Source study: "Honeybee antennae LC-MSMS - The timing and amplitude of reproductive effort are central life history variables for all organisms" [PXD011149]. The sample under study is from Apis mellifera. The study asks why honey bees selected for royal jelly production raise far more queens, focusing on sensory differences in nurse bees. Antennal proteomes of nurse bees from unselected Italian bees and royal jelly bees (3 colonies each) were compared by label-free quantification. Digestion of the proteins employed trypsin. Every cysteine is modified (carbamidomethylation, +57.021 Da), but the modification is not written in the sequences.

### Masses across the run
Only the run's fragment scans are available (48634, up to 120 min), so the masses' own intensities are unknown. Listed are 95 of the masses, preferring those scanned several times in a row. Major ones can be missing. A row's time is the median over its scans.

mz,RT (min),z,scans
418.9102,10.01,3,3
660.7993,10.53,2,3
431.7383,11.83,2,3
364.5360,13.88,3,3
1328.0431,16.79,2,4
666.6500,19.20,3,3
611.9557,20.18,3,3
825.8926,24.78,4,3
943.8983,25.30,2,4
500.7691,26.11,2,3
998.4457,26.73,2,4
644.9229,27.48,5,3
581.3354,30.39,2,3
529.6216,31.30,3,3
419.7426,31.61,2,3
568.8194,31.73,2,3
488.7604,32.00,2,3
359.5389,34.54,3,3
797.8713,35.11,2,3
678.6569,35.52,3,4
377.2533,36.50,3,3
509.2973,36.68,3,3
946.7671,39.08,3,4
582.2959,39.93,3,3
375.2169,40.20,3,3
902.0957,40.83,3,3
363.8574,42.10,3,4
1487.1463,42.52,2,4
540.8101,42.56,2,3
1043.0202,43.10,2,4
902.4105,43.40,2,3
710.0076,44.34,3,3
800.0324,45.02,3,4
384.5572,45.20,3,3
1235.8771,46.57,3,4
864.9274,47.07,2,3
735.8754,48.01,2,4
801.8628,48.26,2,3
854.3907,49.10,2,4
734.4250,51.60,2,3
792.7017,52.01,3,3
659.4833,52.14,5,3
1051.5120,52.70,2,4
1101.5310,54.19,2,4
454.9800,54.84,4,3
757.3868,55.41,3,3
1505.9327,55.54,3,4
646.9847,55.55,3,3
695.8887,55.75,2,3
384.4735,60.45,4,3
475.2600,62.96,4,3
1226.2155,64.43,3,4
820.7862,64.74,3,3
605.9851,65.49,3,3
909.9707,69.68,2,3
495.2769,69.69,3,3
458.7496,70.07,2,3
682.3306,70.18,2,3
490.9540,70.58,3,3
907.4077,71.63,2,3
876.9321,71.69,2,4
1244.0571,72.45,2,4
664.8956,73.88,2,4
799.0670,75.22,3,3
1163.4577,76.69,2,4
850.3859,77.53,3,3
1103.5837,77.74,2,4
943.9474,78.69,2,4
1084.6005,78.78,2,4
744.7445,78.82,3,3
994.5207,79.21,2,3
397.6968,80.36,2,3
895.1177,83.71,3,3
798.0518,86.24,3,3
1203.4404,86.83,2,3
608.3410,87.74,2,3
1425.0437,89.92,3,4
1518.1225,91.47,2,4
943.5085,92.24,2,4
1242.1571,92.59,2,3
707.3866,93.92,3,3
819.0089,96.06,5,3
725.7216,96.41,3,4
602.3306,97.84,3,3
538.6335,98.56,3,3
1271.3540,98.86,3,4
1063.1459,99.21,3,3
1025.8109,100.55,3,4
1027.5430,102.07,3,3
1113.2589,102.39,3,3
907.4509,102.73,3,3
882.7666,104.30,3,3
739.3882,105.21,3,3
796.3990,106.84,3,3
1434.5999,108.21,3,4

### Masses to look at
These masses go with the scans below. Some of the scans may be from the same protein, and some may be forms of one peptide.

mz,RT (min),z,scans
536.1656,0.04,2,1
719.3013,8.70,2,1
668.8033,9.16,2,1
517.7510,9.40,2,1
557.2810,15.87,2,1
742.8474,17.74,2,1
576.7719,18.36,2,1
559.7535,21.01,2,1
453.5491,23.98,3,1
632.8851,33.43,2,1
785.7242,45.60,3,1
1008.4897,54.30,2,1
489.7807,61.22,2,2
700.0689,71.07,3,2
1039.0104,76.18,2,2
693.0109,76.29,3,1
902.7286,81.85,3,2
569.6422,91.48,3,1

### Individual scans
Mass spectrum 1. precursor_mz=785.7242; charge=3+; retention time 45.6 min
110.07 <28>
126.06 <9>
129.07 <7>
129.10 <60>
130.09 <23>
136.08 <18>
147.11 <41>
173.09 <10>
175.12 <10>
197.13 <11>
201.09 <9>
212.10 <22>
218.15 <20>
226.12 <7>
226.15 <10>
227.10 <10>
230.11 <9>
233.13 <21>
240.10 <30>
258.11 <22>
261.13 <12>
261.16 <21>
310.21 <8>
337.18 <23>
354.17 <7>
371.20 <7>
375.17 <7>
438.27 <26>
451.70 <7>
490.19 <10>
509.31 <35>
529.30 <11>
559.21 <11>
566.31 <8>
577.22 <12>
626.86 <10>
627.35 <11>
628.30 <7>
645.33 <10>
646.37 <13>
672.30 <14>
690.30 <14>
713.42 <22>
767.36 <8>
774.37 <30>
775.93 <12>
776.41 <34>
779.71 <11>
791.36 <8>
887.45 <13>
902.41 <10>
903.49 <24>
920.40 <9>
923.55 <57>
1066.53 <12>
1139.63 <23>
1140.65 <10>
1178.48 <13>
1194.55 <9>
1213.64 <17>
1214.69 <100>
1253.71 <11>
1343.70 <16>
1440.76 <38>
Marked peaks:
y1-H2O: 129.10
y1-NH3: 130.09
y1: 147.11
a2: 230.11
b2-H2O: 240.10
b2: 258.11
y2: 261.16
y5-NH3: 628.30
y5: 645.33
y6: 774.37
p-H2O+++: 779.71
y7: 887.45
Best match: QELEGLRQEEQQLEQQQNK (0.90)

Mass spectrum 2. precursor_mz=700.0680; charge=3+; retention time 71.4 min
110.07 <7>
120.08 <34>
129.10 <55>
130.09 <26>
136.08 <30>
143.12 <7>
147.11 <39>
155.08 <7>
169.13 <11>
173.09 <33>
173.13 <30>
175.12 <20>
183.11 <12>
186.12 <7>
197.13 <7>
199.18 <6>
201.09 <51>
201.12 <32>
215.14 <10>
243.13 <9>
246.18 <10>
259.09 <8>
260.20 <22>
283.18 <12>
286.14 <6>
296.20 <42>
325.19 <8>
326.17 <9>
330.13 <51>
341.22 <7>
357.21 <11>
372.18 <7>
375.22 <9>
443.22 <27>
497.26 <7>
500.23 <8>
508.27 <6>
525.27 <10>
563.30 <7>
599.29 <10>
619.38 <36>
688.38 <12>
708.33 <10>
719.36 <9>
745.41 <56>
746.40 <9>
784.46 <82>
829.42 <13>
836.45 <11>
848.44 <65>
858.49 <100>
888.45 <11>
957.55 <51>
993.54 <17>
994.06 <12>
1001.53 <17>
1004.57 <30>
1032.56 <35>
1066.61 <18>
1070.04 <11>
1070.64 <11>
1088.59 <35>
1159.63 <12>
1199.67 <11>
Marked peaks: none
Best match: no peptide assigned
Seems to contain ions of: AEELVLGDVVEVK [z=2] - y1 147.11, b2 201.09, y2 246.18, b3 330.13, y3 375.22, b4 443.22, y7 745.41, y8 858.49, y10 1070.64

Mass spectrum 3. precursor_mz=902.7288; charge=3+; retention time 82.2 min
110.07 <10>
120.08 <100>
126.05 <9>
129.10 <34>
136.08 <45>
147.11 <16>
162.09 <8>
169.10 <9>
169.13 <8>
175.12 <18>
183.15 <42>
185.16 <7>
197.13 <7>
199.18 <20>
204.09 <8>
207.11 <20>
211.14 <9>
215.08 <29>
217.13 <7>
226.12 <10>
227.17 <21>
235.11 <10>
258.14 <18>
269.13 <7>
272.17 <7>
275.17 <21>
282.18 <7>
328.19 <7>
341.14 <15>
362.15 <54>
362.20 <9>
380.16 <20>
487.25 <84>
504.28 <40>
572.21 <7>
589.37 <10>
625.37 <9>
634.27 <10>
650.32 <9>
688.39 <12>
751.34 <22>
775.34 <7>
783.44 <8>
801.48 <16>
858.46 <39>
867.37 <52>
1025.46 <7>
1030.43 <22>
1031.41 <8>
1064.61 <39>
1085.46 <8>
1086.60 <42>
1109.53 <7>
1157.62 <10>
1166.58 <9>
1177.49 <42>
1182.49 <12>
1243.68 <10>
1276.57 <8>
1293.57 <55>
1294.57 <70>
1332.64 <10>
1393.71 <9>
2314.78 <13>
Marked peaks:
immonium H: 110.07
immonium F: 120.08
y1-H2O: 129.10
immonium Y: 136.08
y1: 147.11
a2: 207.11
b2: 235.11
y2-NH3: 258.14
y2: 275.17
internal PDQ: 341.14
y4: 487.25
y5: 650.32
y7: 867.37
y8: 1030.43
y9: 1177.49
Best match: FSPITWTHDNCGIFYGCYPDQK (0.90)

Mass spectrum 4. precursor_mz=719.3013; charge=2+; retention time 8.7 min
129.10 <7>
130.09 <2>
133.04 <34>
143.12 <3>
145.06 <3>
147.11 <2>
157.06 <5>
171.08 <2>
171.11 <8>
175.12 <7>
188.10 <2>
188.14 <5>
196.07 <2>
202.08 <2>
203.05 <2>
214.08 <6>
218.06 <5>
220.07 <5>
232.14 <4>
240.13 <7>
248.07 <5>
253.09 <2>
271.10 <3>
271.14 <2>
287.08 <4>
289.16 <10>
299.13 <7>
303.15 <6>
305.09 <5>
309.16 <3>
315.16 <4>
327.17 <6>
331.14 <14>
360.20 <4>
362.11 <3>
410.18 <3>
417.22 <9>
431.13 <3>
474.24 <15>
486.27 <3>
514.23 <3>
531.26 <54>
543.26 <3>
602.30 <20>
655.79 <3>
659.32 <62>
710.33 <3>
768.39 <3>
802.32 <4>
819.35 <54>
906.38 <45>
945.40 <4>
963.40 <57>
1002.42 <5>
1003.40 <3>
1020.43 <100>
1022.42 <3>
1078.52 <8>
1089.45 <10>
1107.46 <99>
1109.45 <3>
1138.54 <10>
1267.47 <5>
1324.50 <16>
Marked peaks:
immonium C(cam): 133.04
a2: 143.12
internal SG: 145.06
b2: 171.11
y1: 175.12
internal SGG: 202.08
internal GC: 218.06
internal CS-CO: 220.07
y2: 232.14
internal CS: 248.07
internal GCS-H2O: 287.08
y3: 289.16
a3: 303.15
internal GCS: 305.09
b3: 331.14
y4: 360.20
internal GCSG: 362.11
y10++: 410.18
y5: 417.22
y6: 474.24
y7-NH3: 514.23
y7: 531.26
y8: 602.30
y9: 659.32
y10-NH3: 802.32
y10: 819.35
y11: 906.38
y12-H2O: 945.40
y12: 963.40
y13-H2O: 1002.42
y13-NH3: 1003.40
y13: 1020.43
y14-H2O: 1089.45
y14: 1107.46
y16: 1324.50
Best match: LGCSGGSCGAGGGAGGR (0.99)

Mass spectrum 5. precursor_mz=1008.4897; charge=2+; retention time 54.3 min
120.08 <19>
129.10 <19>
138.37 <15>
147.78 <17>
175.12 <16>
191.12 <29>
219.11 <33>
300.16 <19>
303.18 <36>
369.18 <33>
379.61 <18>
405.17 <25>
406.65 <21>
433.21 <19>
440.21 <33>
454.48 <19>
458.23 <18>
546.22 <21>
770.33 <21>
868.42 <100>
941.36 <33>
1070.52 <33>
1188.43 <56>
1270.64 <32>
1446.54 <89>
Marked peaks:
immonium F: 120.08
y1-H2O: 129.10
a2: 191.12
b2: 219.11
internal TTP: 300.16
b4: 433.21
y7: 868.42
y9: 1070.52
y11: 1270.64
Best match: AFVDAQNSITTPYLTSCK (0.90)

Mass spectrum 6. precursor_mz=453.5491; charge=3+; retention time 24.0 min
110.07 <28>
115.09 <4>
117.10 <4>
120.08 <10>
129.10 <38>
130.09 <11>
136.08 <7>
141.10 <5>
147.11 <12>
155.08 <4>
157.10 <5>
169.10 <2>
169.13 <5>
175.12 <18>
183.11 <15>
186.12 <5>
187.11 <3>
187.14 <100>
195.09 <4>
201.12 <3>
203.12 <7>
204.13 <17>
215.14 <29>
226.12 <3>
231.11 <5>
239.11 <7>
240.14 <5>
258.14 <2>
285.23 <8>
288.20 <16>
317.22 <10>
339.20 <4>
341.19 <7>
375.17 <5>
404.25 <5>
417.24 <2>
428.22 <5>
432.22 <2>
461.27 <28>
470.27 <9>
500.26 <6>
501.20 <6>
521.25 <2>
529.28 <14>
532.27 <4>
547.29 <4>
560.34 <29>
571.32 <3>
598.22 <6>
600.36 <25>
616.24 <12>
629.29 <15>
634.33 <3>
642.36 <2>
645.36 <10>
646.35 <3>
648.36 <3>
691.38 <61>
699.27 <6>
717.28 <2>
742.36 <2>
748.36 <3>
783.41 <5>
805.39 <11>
Marked peaks:
immonium H: 110.07
immonium F: 120.08
y1-H2O: 129.10
y1-NH3: 130.09
y1: 147.11
y2-H2O: 186.12
y2-NH3: 187.11
y2: 204.13
b2: 239.11
y3: 341.19
y4: 428.22
b4: 501.20
y5: 529.28
b5-H2O: 598.22
b5: 616.24
y6: 642.36
b6-H2O: 699.27
b6: 717.28
Best match: HTFDDTLTSHGK (0.99)
Another precursor seems to contribute: TLMVGSLGK [z=2] - b2 215.14, y3 317.22, y4 404.25, y5 461.27, y6 560.34, y7 691.38

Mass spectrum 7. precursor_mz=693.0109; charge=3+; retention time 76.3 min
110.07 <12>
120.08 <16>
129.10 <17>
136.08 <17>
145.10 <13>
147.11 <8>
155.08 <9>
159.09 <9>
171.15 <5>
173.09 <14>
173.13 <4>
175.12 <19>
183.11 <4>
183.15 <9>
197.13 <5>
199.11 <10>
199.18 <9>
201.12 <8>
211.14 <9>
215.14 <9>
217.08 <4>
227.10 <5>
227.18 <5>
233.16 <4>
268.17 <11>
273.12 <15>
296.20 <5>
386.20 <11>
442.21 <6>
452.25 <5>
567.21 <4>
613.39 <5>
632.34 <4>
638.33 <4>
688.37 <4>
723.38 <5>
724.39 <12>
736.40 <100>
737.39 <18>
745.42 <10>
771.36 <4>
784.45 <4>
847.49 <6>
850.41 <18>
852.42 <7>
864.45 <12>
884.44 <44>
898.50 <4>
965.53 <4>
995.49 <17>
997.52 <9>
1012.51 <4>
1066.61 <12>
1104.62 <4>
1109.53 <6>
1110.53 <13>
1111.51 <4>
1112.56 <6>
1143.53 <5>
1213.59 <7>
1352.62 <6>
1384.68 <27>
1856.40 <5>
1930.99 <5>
Marked peaks:
immonium Y: 136.08
immonium W: 159.09
y1: 175.12
b3: 273.12
b4: 386.20
y6: 736.40
y7: 864.45
y8: 995.49
y9: 1109.53
b11: 1213.59
y11: 1352.62
Best match: GSQLLPEGWNMQPSYTLR (0.90)

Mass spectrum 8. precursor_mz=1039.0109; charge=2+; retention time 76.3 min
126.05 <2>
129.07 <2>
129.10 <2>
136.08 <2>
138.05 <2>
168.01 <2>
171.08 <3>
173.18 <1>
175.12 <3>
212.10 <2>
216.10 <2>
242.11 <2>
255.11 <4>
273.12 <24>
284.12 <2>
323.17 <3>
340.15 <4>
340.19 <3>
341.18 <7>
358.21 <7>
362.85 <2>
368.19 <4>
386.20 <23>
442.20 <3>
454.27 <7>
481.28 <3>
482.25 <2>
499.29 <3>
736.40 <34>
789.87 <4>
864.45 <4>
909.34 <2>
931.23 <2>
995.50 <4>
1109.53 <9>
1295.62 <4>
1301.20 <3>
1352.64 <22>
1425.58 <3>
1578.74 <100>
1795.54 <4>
Same neutral mass as scan 7, at another charge and at about the same time. Shared peaks include scan 7's b3, b4, y1, y6, y7, y8, y9 and y11.
Marked peaks:
immonium Y: 136.08
y1: 175.12
internal SQ: 216.10
b3-H2O: 255.11
b3: 273.12
internal PEG: 284.12
a4: 358.21
b4-H2O: 368.19
b4: 386.20
b5-H2O: 481.28
b5: 499.29
y6: 736.40
y13++: 789.87
y7: 864.45
y8: 995.50
y9: 1109.53
y10: 1295.62
y11: 1352.64
y13: 1578.74
Best match: GSQLLPEGWNMQPSYTLR (0.99)

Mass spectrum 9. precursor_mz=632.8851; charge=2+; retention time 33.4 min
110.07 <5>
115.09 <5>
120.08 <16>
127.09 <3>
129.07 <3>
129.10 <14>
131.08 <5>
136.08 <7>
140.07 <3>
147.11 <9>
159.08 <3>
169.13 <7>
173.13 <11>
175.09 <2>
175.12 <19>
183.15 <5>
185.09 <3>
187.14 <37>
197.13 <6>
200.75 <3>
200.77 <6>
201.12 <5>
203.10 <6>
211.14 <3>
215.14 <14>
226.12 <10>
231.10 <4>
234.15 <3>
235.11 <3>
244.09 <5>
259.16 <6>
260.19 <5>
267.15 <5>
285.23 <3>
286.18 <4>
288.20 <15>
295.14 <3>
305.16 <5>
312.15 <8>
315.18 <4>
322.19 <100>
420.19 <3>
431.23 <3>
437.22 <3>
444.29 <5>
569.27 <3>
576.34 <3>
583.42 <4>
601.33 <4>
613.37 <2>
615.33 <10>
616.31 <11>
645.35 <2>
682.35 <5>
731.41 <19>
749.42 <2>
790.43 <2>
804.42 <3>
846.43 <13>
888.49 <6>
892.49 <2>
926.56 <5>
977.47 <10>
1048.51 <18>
Marked peaks:
y1-H2O: 129.10
y1: 147.11
a2: 183.15
b2: 211.14
y2: 260.19
y10++: 576.34
y5: 583.42
b6: 682.35
b8: 892.49
y8: 926.56
Best match: LPQQTNPLLIK (0.90)

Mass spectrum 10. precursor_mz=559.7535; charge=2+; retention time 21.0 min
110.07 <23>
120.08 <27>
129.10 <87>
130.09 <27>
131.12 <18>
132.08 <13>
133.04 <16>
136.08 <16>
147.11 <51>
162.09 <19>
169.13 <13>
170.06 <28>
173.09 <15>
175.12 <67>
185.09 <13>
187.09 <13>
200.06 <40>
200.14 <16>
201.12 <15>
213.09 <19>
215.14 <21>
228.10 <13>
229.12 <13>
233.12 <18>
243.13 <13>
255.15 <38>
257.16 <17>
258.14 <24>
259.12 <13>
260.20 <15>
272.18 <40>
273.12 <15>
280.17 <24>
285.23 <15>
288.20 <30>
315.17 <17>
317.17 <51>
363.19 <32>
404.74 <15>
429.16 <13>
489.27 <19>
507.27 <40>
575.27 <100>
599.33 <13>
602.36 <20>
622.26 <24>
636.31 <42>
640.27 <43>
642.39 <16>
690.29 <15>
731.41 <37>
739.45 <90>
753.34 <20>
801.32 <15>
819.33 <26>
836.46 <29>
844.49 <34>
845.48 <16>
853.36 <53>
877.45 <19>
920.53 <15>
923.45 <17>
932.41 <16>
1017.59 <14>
Marked peaks:
y1-H2O: 129.10
y1-NH3: 130.09
y1: 147.11
y2-H2O: 258.14
a2: 272.18
y3: 363.19
internal PDSE: 429.16
y5: 575.27
y6: 690.29
y7-H2O: 801.32
y7: 819.33
y8: 932.41
Best match: WLEDPDSEK (0.99)

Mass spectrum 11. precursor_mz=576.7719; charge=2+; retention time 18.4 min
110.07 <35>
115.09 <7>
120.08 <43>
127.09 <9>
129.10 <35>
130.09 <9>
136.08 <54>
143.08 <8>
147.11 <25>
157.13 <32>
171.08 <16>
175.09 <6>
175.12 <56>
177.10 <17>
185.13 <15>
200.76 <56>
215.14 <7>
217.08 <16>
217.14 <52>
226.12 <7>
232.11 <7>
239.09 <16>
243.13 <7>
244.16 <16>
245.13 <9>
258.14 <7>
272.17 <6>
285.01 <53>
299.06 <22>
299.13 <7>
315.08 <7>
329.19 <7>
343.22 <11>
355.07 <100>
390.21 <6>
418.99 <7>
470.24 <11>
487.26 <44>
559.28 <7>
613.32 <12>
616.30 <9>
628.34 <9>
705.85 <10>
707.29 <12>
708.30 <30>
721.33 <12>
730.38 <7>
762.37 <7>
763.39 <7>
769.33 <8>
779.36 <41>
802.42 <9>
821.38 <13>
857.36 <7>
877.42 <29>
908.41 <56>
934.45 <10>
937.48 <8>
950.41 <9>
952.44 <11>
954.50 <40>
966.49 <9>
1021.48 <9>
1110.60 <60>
Marked peaks:
immonium Y: 136.08
y1: 175.12
a2: 217.14
b2: 245.13
y3: 390.21
y4-NH3: 470.24
y4: 487.26
y5: 616.30
y6: 779.36
y7: 908.41
y8: 1021.48
Best match: MLEYEPSQR (0.99)

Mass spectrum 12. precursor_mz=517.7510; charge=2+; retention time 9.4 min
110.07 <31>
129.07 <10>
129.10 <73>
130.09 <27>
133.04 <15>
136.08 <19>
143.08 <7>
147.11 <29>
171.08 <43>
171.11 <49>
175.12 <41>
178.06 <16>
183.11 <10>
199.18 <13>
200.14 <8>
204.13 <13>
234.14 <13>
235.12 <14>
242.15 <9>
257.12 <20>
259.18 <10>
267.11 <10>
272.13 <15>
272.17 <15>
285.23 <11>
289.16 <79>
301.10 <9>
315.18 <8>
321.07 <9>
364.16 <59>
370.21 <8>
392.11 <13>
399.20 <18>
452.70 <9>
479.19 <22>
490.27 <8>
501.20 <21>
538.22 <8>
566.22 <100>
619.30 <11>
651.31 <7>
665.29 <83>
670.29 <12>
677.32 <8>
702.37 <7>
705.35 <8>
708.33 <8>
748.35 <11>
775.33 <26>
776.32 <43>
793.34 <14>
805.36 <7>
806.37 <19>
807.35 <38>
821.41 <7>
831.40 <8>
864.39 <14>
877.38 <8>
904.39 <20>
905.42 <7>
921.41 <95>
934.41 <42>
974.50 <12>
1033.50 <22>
Marked peaks:
internal GA: 129.07
y1-H2O: 129.10
y1-NH3: 130.09
immonium C(cam): 133.04
y1: 147.11
b2: 171.11
y2: 204.13
b3: 242.15
internal GAQ: 257.12
y3: 364.16
b4: 370.21
y4: 479.19
y5: 566.22
y6: 665.29
y7-NH3: 776.32
y7: 793.34
y8: 864.39
y9-NH3: 904.39
y9: 921.41
Best match: IGAQVSDCGK (0.99)

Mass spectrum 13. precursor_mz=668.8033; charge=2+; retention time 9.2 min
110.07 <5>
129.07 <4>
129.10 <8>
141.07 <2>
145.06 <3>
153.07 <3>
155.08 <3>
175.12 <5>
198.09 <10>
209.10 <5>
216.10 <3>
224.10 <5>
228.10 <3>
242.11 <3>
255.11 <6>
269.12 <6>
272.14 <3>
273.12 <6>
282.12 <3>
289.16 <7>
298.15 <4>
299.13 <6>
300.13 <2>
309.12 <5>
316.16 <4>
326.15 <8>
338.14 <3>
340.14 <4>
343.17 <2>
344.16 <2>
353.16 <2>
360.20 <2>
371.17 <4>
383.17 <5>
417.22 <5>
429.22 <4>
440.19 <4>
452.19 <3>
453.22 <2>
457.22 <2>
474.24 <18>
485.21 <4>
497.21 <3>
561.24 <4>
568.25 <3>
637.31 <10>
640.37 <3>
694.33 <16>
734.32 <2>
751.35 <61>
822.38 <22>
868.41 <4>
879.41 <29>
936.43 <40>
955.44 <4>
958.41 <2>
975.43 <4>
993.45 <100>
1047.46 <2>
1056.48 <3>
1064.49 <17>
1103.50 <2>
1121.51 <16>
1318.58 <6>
Marked peaks:
internal AG: 129.07
b2: 145.06
y1: 175.12
b3-H2O: 198.09
b3: 216.10
b4-H2O: 255.11
y3-NH3: 272.14
b4: 273.12
y3: 289.16
a5: 316.16
b5-H2O: 326.15
y4-NH3: 343.17
b5: 344.16
y4: 360.20
b6-H2O: 383.17
y5: 417.22
b7-H2O: 440.19
y6-NH3: 457.22
y6: 474.24
b8-H2O: 497.21
b9-H2O: 568.25
y7: 637.31
y8: 694.33
y9-NH3: 734.32
y9: 751.35
y10: 822.38
y11: 879.41
y12: 936.43
y13: 993.45
y14-NH3: 1047.46
y14: 1064.49
y15: 1121.51
Best match: GSAGAGGGAGGYGGAGGR (0.99)

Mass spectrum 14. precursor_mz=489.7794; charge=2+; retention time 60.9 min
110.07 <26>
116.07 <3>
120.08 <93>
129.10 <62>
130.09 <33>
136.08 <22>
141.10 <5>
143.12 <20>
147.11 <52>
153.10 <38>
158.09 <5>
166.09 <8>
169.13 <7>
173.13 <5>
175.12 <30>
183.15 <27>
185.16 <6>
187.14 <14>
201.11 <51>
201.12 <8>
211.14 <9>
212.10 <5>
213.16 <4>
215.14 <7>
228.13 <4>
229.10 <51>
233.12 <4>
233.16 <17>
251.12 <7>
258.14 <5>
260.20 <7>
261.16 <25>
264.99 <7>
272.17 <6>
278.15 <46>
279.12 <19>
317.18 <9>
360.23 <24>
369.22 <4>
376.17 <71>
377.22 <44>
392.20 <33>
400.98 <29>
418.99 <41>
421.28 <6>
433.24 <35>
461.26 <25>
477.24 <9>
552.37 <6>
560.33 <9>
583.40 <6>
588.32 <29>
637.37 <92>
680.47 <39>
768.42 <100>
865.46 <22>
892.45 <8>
Marked peaks:
immonium F: 120.08
y1-H2O: 129.10
y1-NH3: 130.09
y1: 147.11
a2: 183.15
internal IV-CO: 185.16
internal PM-CO: 201.11
b2: 211.14
internal IV: 213.16
internal PM: 229.10
internal FI-CO: 233.16
internal MF-CO: 251.12
internal FI: 261.16
y2: 278.15
internal MF: 279.12
internal FIV: 360.23
internal PMF: 376.17
y3: 377.22
internal MFI: 392.20
y7++: 433.24
internal PMFIV: 588.32
y5: 637.37
y6: 768.42
y7: 865.46
Best match: IPMFIVMK (0.99)

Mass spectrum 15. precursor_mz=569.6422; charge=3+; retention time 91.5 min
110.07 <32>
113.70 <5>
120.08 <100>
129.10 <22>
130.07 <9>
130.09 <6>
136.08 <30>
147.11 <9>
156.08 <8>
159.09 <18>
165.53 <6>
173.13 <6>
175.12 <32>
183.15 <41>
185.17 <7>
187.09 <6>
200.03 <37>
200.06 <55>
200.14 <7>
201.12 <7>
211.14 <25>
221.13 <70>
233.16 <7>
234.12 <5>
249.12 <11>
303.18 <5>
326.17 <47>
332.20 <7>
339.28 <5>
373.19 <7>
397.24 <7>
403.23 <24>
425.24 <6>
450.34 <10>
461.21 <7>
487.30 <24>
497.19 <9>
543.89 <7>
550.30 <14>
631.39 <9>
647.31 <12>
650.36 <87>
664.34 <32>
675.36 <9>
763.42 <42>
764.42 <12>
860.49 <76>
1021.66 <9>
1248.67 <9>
Marked peaks:
immonium F: 120.08
y1-H2O: 129.10
y1-NH3: 130.09
y1: 147.11
a2: 221.13
b2: 249.12
internal PLD: 326.17
y3: 332.20
y4: 403.23
internal PLDV: 425.24
y5: 550.30
y6-NH3: 647.31
y6: 664.34
y7: 763.42
y12: 1248.67
Best match: TFPLDVGTIVNFAGQK (0.99)

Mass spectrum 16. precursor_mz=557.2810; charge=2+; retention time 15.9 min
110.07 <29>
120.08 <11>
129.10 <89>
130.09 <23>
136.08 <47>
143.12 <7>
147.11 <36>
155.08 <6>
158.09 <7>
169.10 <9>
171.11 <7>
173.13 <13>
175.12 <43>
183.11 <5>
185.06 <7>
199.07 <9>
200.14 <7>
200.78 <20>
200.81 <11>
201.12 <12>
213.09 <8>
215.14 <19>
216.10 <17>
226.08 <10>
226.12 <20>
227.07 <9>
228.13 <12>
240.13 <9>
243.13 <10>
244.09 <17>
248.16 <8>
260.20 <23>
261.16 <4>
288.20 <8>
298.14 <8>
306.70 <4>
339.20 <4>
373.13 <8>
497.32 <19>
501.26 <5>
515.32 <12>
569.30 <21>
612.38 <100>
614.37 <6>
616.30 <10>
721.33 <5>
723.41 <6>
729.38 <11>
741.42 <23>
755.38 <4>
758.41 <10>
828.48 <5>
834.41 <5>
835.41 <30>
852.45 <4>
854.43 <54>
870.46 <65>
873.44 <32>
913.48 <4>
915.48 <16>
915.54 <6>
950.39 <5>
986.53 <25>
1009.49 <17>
Marked peaks:
y1-NH3: 158.09
y1: 175.12
a2: 216.10
b2-H2O: 226.08
b2-NH3: 227.07
b2: 244.09
y2: 288.20
y5++: 306.70
b3: 373.13
y4-H2O: 497.32
y5: 612.38
y6-H2O: 723.41
y6: 741.42
y7-H2O: 852.45
Best match: NEEEPQVLR (0.99)

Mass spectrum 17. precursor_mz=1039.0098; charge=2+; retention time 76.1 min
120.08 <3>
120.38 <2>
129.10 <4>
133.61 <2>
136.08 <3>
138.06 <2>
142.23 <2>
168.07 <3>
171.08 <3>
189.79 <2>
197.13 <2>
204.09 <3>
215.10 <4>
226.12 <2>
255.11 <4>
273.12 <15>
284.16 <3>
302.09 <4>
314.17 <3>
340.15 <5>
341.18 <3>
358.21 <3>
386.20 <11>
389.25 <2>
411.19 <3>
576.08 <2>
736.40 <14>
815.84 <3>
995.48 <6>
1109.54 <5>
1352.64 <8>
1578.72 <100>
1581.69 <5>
The same precursor as scan 8 and at about the same time. The peaks in common include that scan's b3, b4, y6, y8, y9, y11 and y13.
Marked peaks:
immonium Y: 136.08
internal QP: 226.12
b3-H2O: 255.11
b3: 273.12
a4: 358.21
b4: 386.20
y3: 389.25
y6: 736.40
y8: 995.48
y9: 1109.54
y11: 1352.64
y13: 1578.72
Best match: GSQLLPEGWNMQPSYTLR (0.90)

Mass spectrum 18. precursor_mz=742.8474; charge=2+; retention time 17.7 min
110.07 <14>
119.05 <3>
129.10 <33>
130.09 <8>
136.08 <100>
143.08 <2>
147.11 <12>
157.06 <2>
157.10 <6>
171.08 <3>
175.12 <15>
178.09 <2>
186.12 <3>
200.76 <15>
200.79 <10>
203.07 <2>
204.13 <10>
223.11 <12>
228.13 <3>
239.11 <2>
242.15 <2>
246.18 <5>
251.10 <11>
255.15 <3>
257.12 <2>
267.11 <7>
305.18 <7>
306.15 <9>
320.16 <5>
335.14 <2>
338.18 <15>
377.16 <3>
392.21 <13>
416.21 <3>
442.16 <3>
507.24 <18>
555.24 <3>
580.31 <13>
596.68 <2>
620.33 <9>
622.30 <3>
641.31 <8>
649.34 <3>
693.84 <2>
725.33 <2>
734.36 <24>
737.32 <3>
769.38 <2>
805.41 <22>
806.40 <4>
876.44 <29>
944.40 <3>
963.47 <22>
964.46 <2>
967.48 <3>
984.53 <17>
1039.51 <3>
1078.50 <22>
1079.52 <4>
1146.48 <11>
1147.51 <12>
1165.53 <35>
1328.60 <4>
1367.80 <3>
Marked peaks:
a2: 129.10
y1-NH3: 130.09
immonium Y: 136.08
internal AA: 143.08
y1: 147.11
b2: 157.10
y2-H2O: 186.12
internal SN(deam): 203.07
y2: 204.13
internal YS-CO: 223.11
internal NI: 228.13
internal YS: 251.10
internal AAN: 257.12
y3: 305.18
b3: 320.16
y4: 392.21
y5: 507.24
y6: 620.33
y7: 734.36
y8: 805.41
y9: 876.44
y10: 963.47
y11: 1078.50
y12-H2O: 1147.51
y12: 1165.53
y13: 1328.60
Best match: GVYSN(deam)SAANIDSTGK (0.98)

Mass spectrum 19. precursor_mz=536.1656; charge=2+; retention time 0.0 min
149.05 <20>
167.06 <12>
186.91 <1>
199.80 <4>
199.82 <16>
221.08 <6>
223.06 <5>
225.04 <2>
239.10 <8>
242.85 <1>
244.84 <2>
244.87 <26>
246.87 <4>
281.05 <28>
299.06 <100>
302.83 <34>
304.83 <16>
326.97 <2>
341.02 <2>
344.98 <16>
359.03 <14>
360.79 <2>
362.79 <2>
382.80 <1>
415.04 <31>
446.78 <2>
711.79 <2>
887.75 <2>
Marked peaks: none
Best match: no confident match

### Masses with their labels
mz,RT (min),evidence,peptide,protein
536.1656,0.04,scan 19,unassigned,-
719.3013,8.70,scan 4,LGCSGGSCGAGGGAGGR,Glycine-rich cell wall structural protein 1 isoform X4 (A0A7M7IIN2)
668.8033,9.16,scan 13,GSAGAGGGAGGYGGAGGR,Glycine-rich cell wall structural protein 1 isoform X4 (A0A7M7IIN2)
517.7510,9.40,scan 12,IGAQVSDCGK,Prolyl endopeptidase (A0A7M7R5V3)
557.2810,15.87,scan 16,NEEEPQVLR,Prolyl endopeptidase (A0A7M7R5V3)
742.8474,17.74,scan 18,GVYSN(deam)SAANIDSTGK,Glycine-rich cell wall structural protein 1 isoform X4 (A0A7M7IIN2)
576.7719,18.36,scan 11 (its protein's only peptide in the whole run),MLEYEPSQR,dual-specificity kinase (A0A7M7IL10) (rests on one peptide)
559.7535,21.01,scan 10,WLEDPDSEK,Prolyl endopeptidase (A0A7M7R5V3)
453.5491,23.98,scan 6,HTFDDTLTSHGK,Glycine-rich cell wall structural protein 1 isoform X4 (A0A7M7IIN2)
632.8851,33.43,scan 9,LPQQTNPLLIK,Prolyl endopeptidase (A0A7M7R5V3)
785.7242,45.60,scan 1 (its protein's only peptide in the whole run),QELEGLRQEEQQLEQQQNK,Epidermal growth factor receptor substrate 15-like 1 isoform X1 (A0A7M7MKR6) (rests on one peptide)
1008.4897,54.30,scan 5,AFVDAQNSITTPYLTSCK,Prolyl endopeptidase (A0A7M7R5V3)
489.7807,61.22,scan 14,IPMFIVMK,Prolyl endopeptidase (A0A7M7R5V3)
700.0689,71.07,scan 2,unassigned,-
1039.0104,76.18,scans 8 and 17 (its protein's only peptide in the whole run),GSQLLPEGWNMQPSYTLR,Proteasome inhibitor PI31 subunit (A0A7M7R730) (rests on one peptide)
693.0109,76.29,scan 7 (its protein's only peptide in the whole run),GSQLLPEGWNMQPSYTLR,Proteasome inhibitor PI31 subunit (A0A7M7R730) (rests on one peptide)
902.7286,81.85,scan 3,FSPITWTHDNCGIFYGCYPDQK,Prolyl endopeptidase (A0A7M7R5V3)
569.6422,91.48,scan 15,TFPLDVGTIVNFAGQK,Prolyl endopeptidase (A0A7M7R5V3)

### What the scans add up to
- Scans 3, 5, 9, 10, 12, 14, 15 and 16: 8 peptides of Prolyl endopeptidase (LOC411896, A0A7M7R5V3). These scans cover residues 90-98, 101-118, 233-254, 296-305, 432-447, 472-480, 507-514 and 718-728 of its 765 residues.
- Scans 4, 6, 13 and 18: 4 peptides of Glycine-rich cell wall structural protein 1 isoform X4 (LOC552459, A0A7M7IIN2). These scans cover residues 30-41, 251-268, 339-355 and 626-640 of its 651 residues.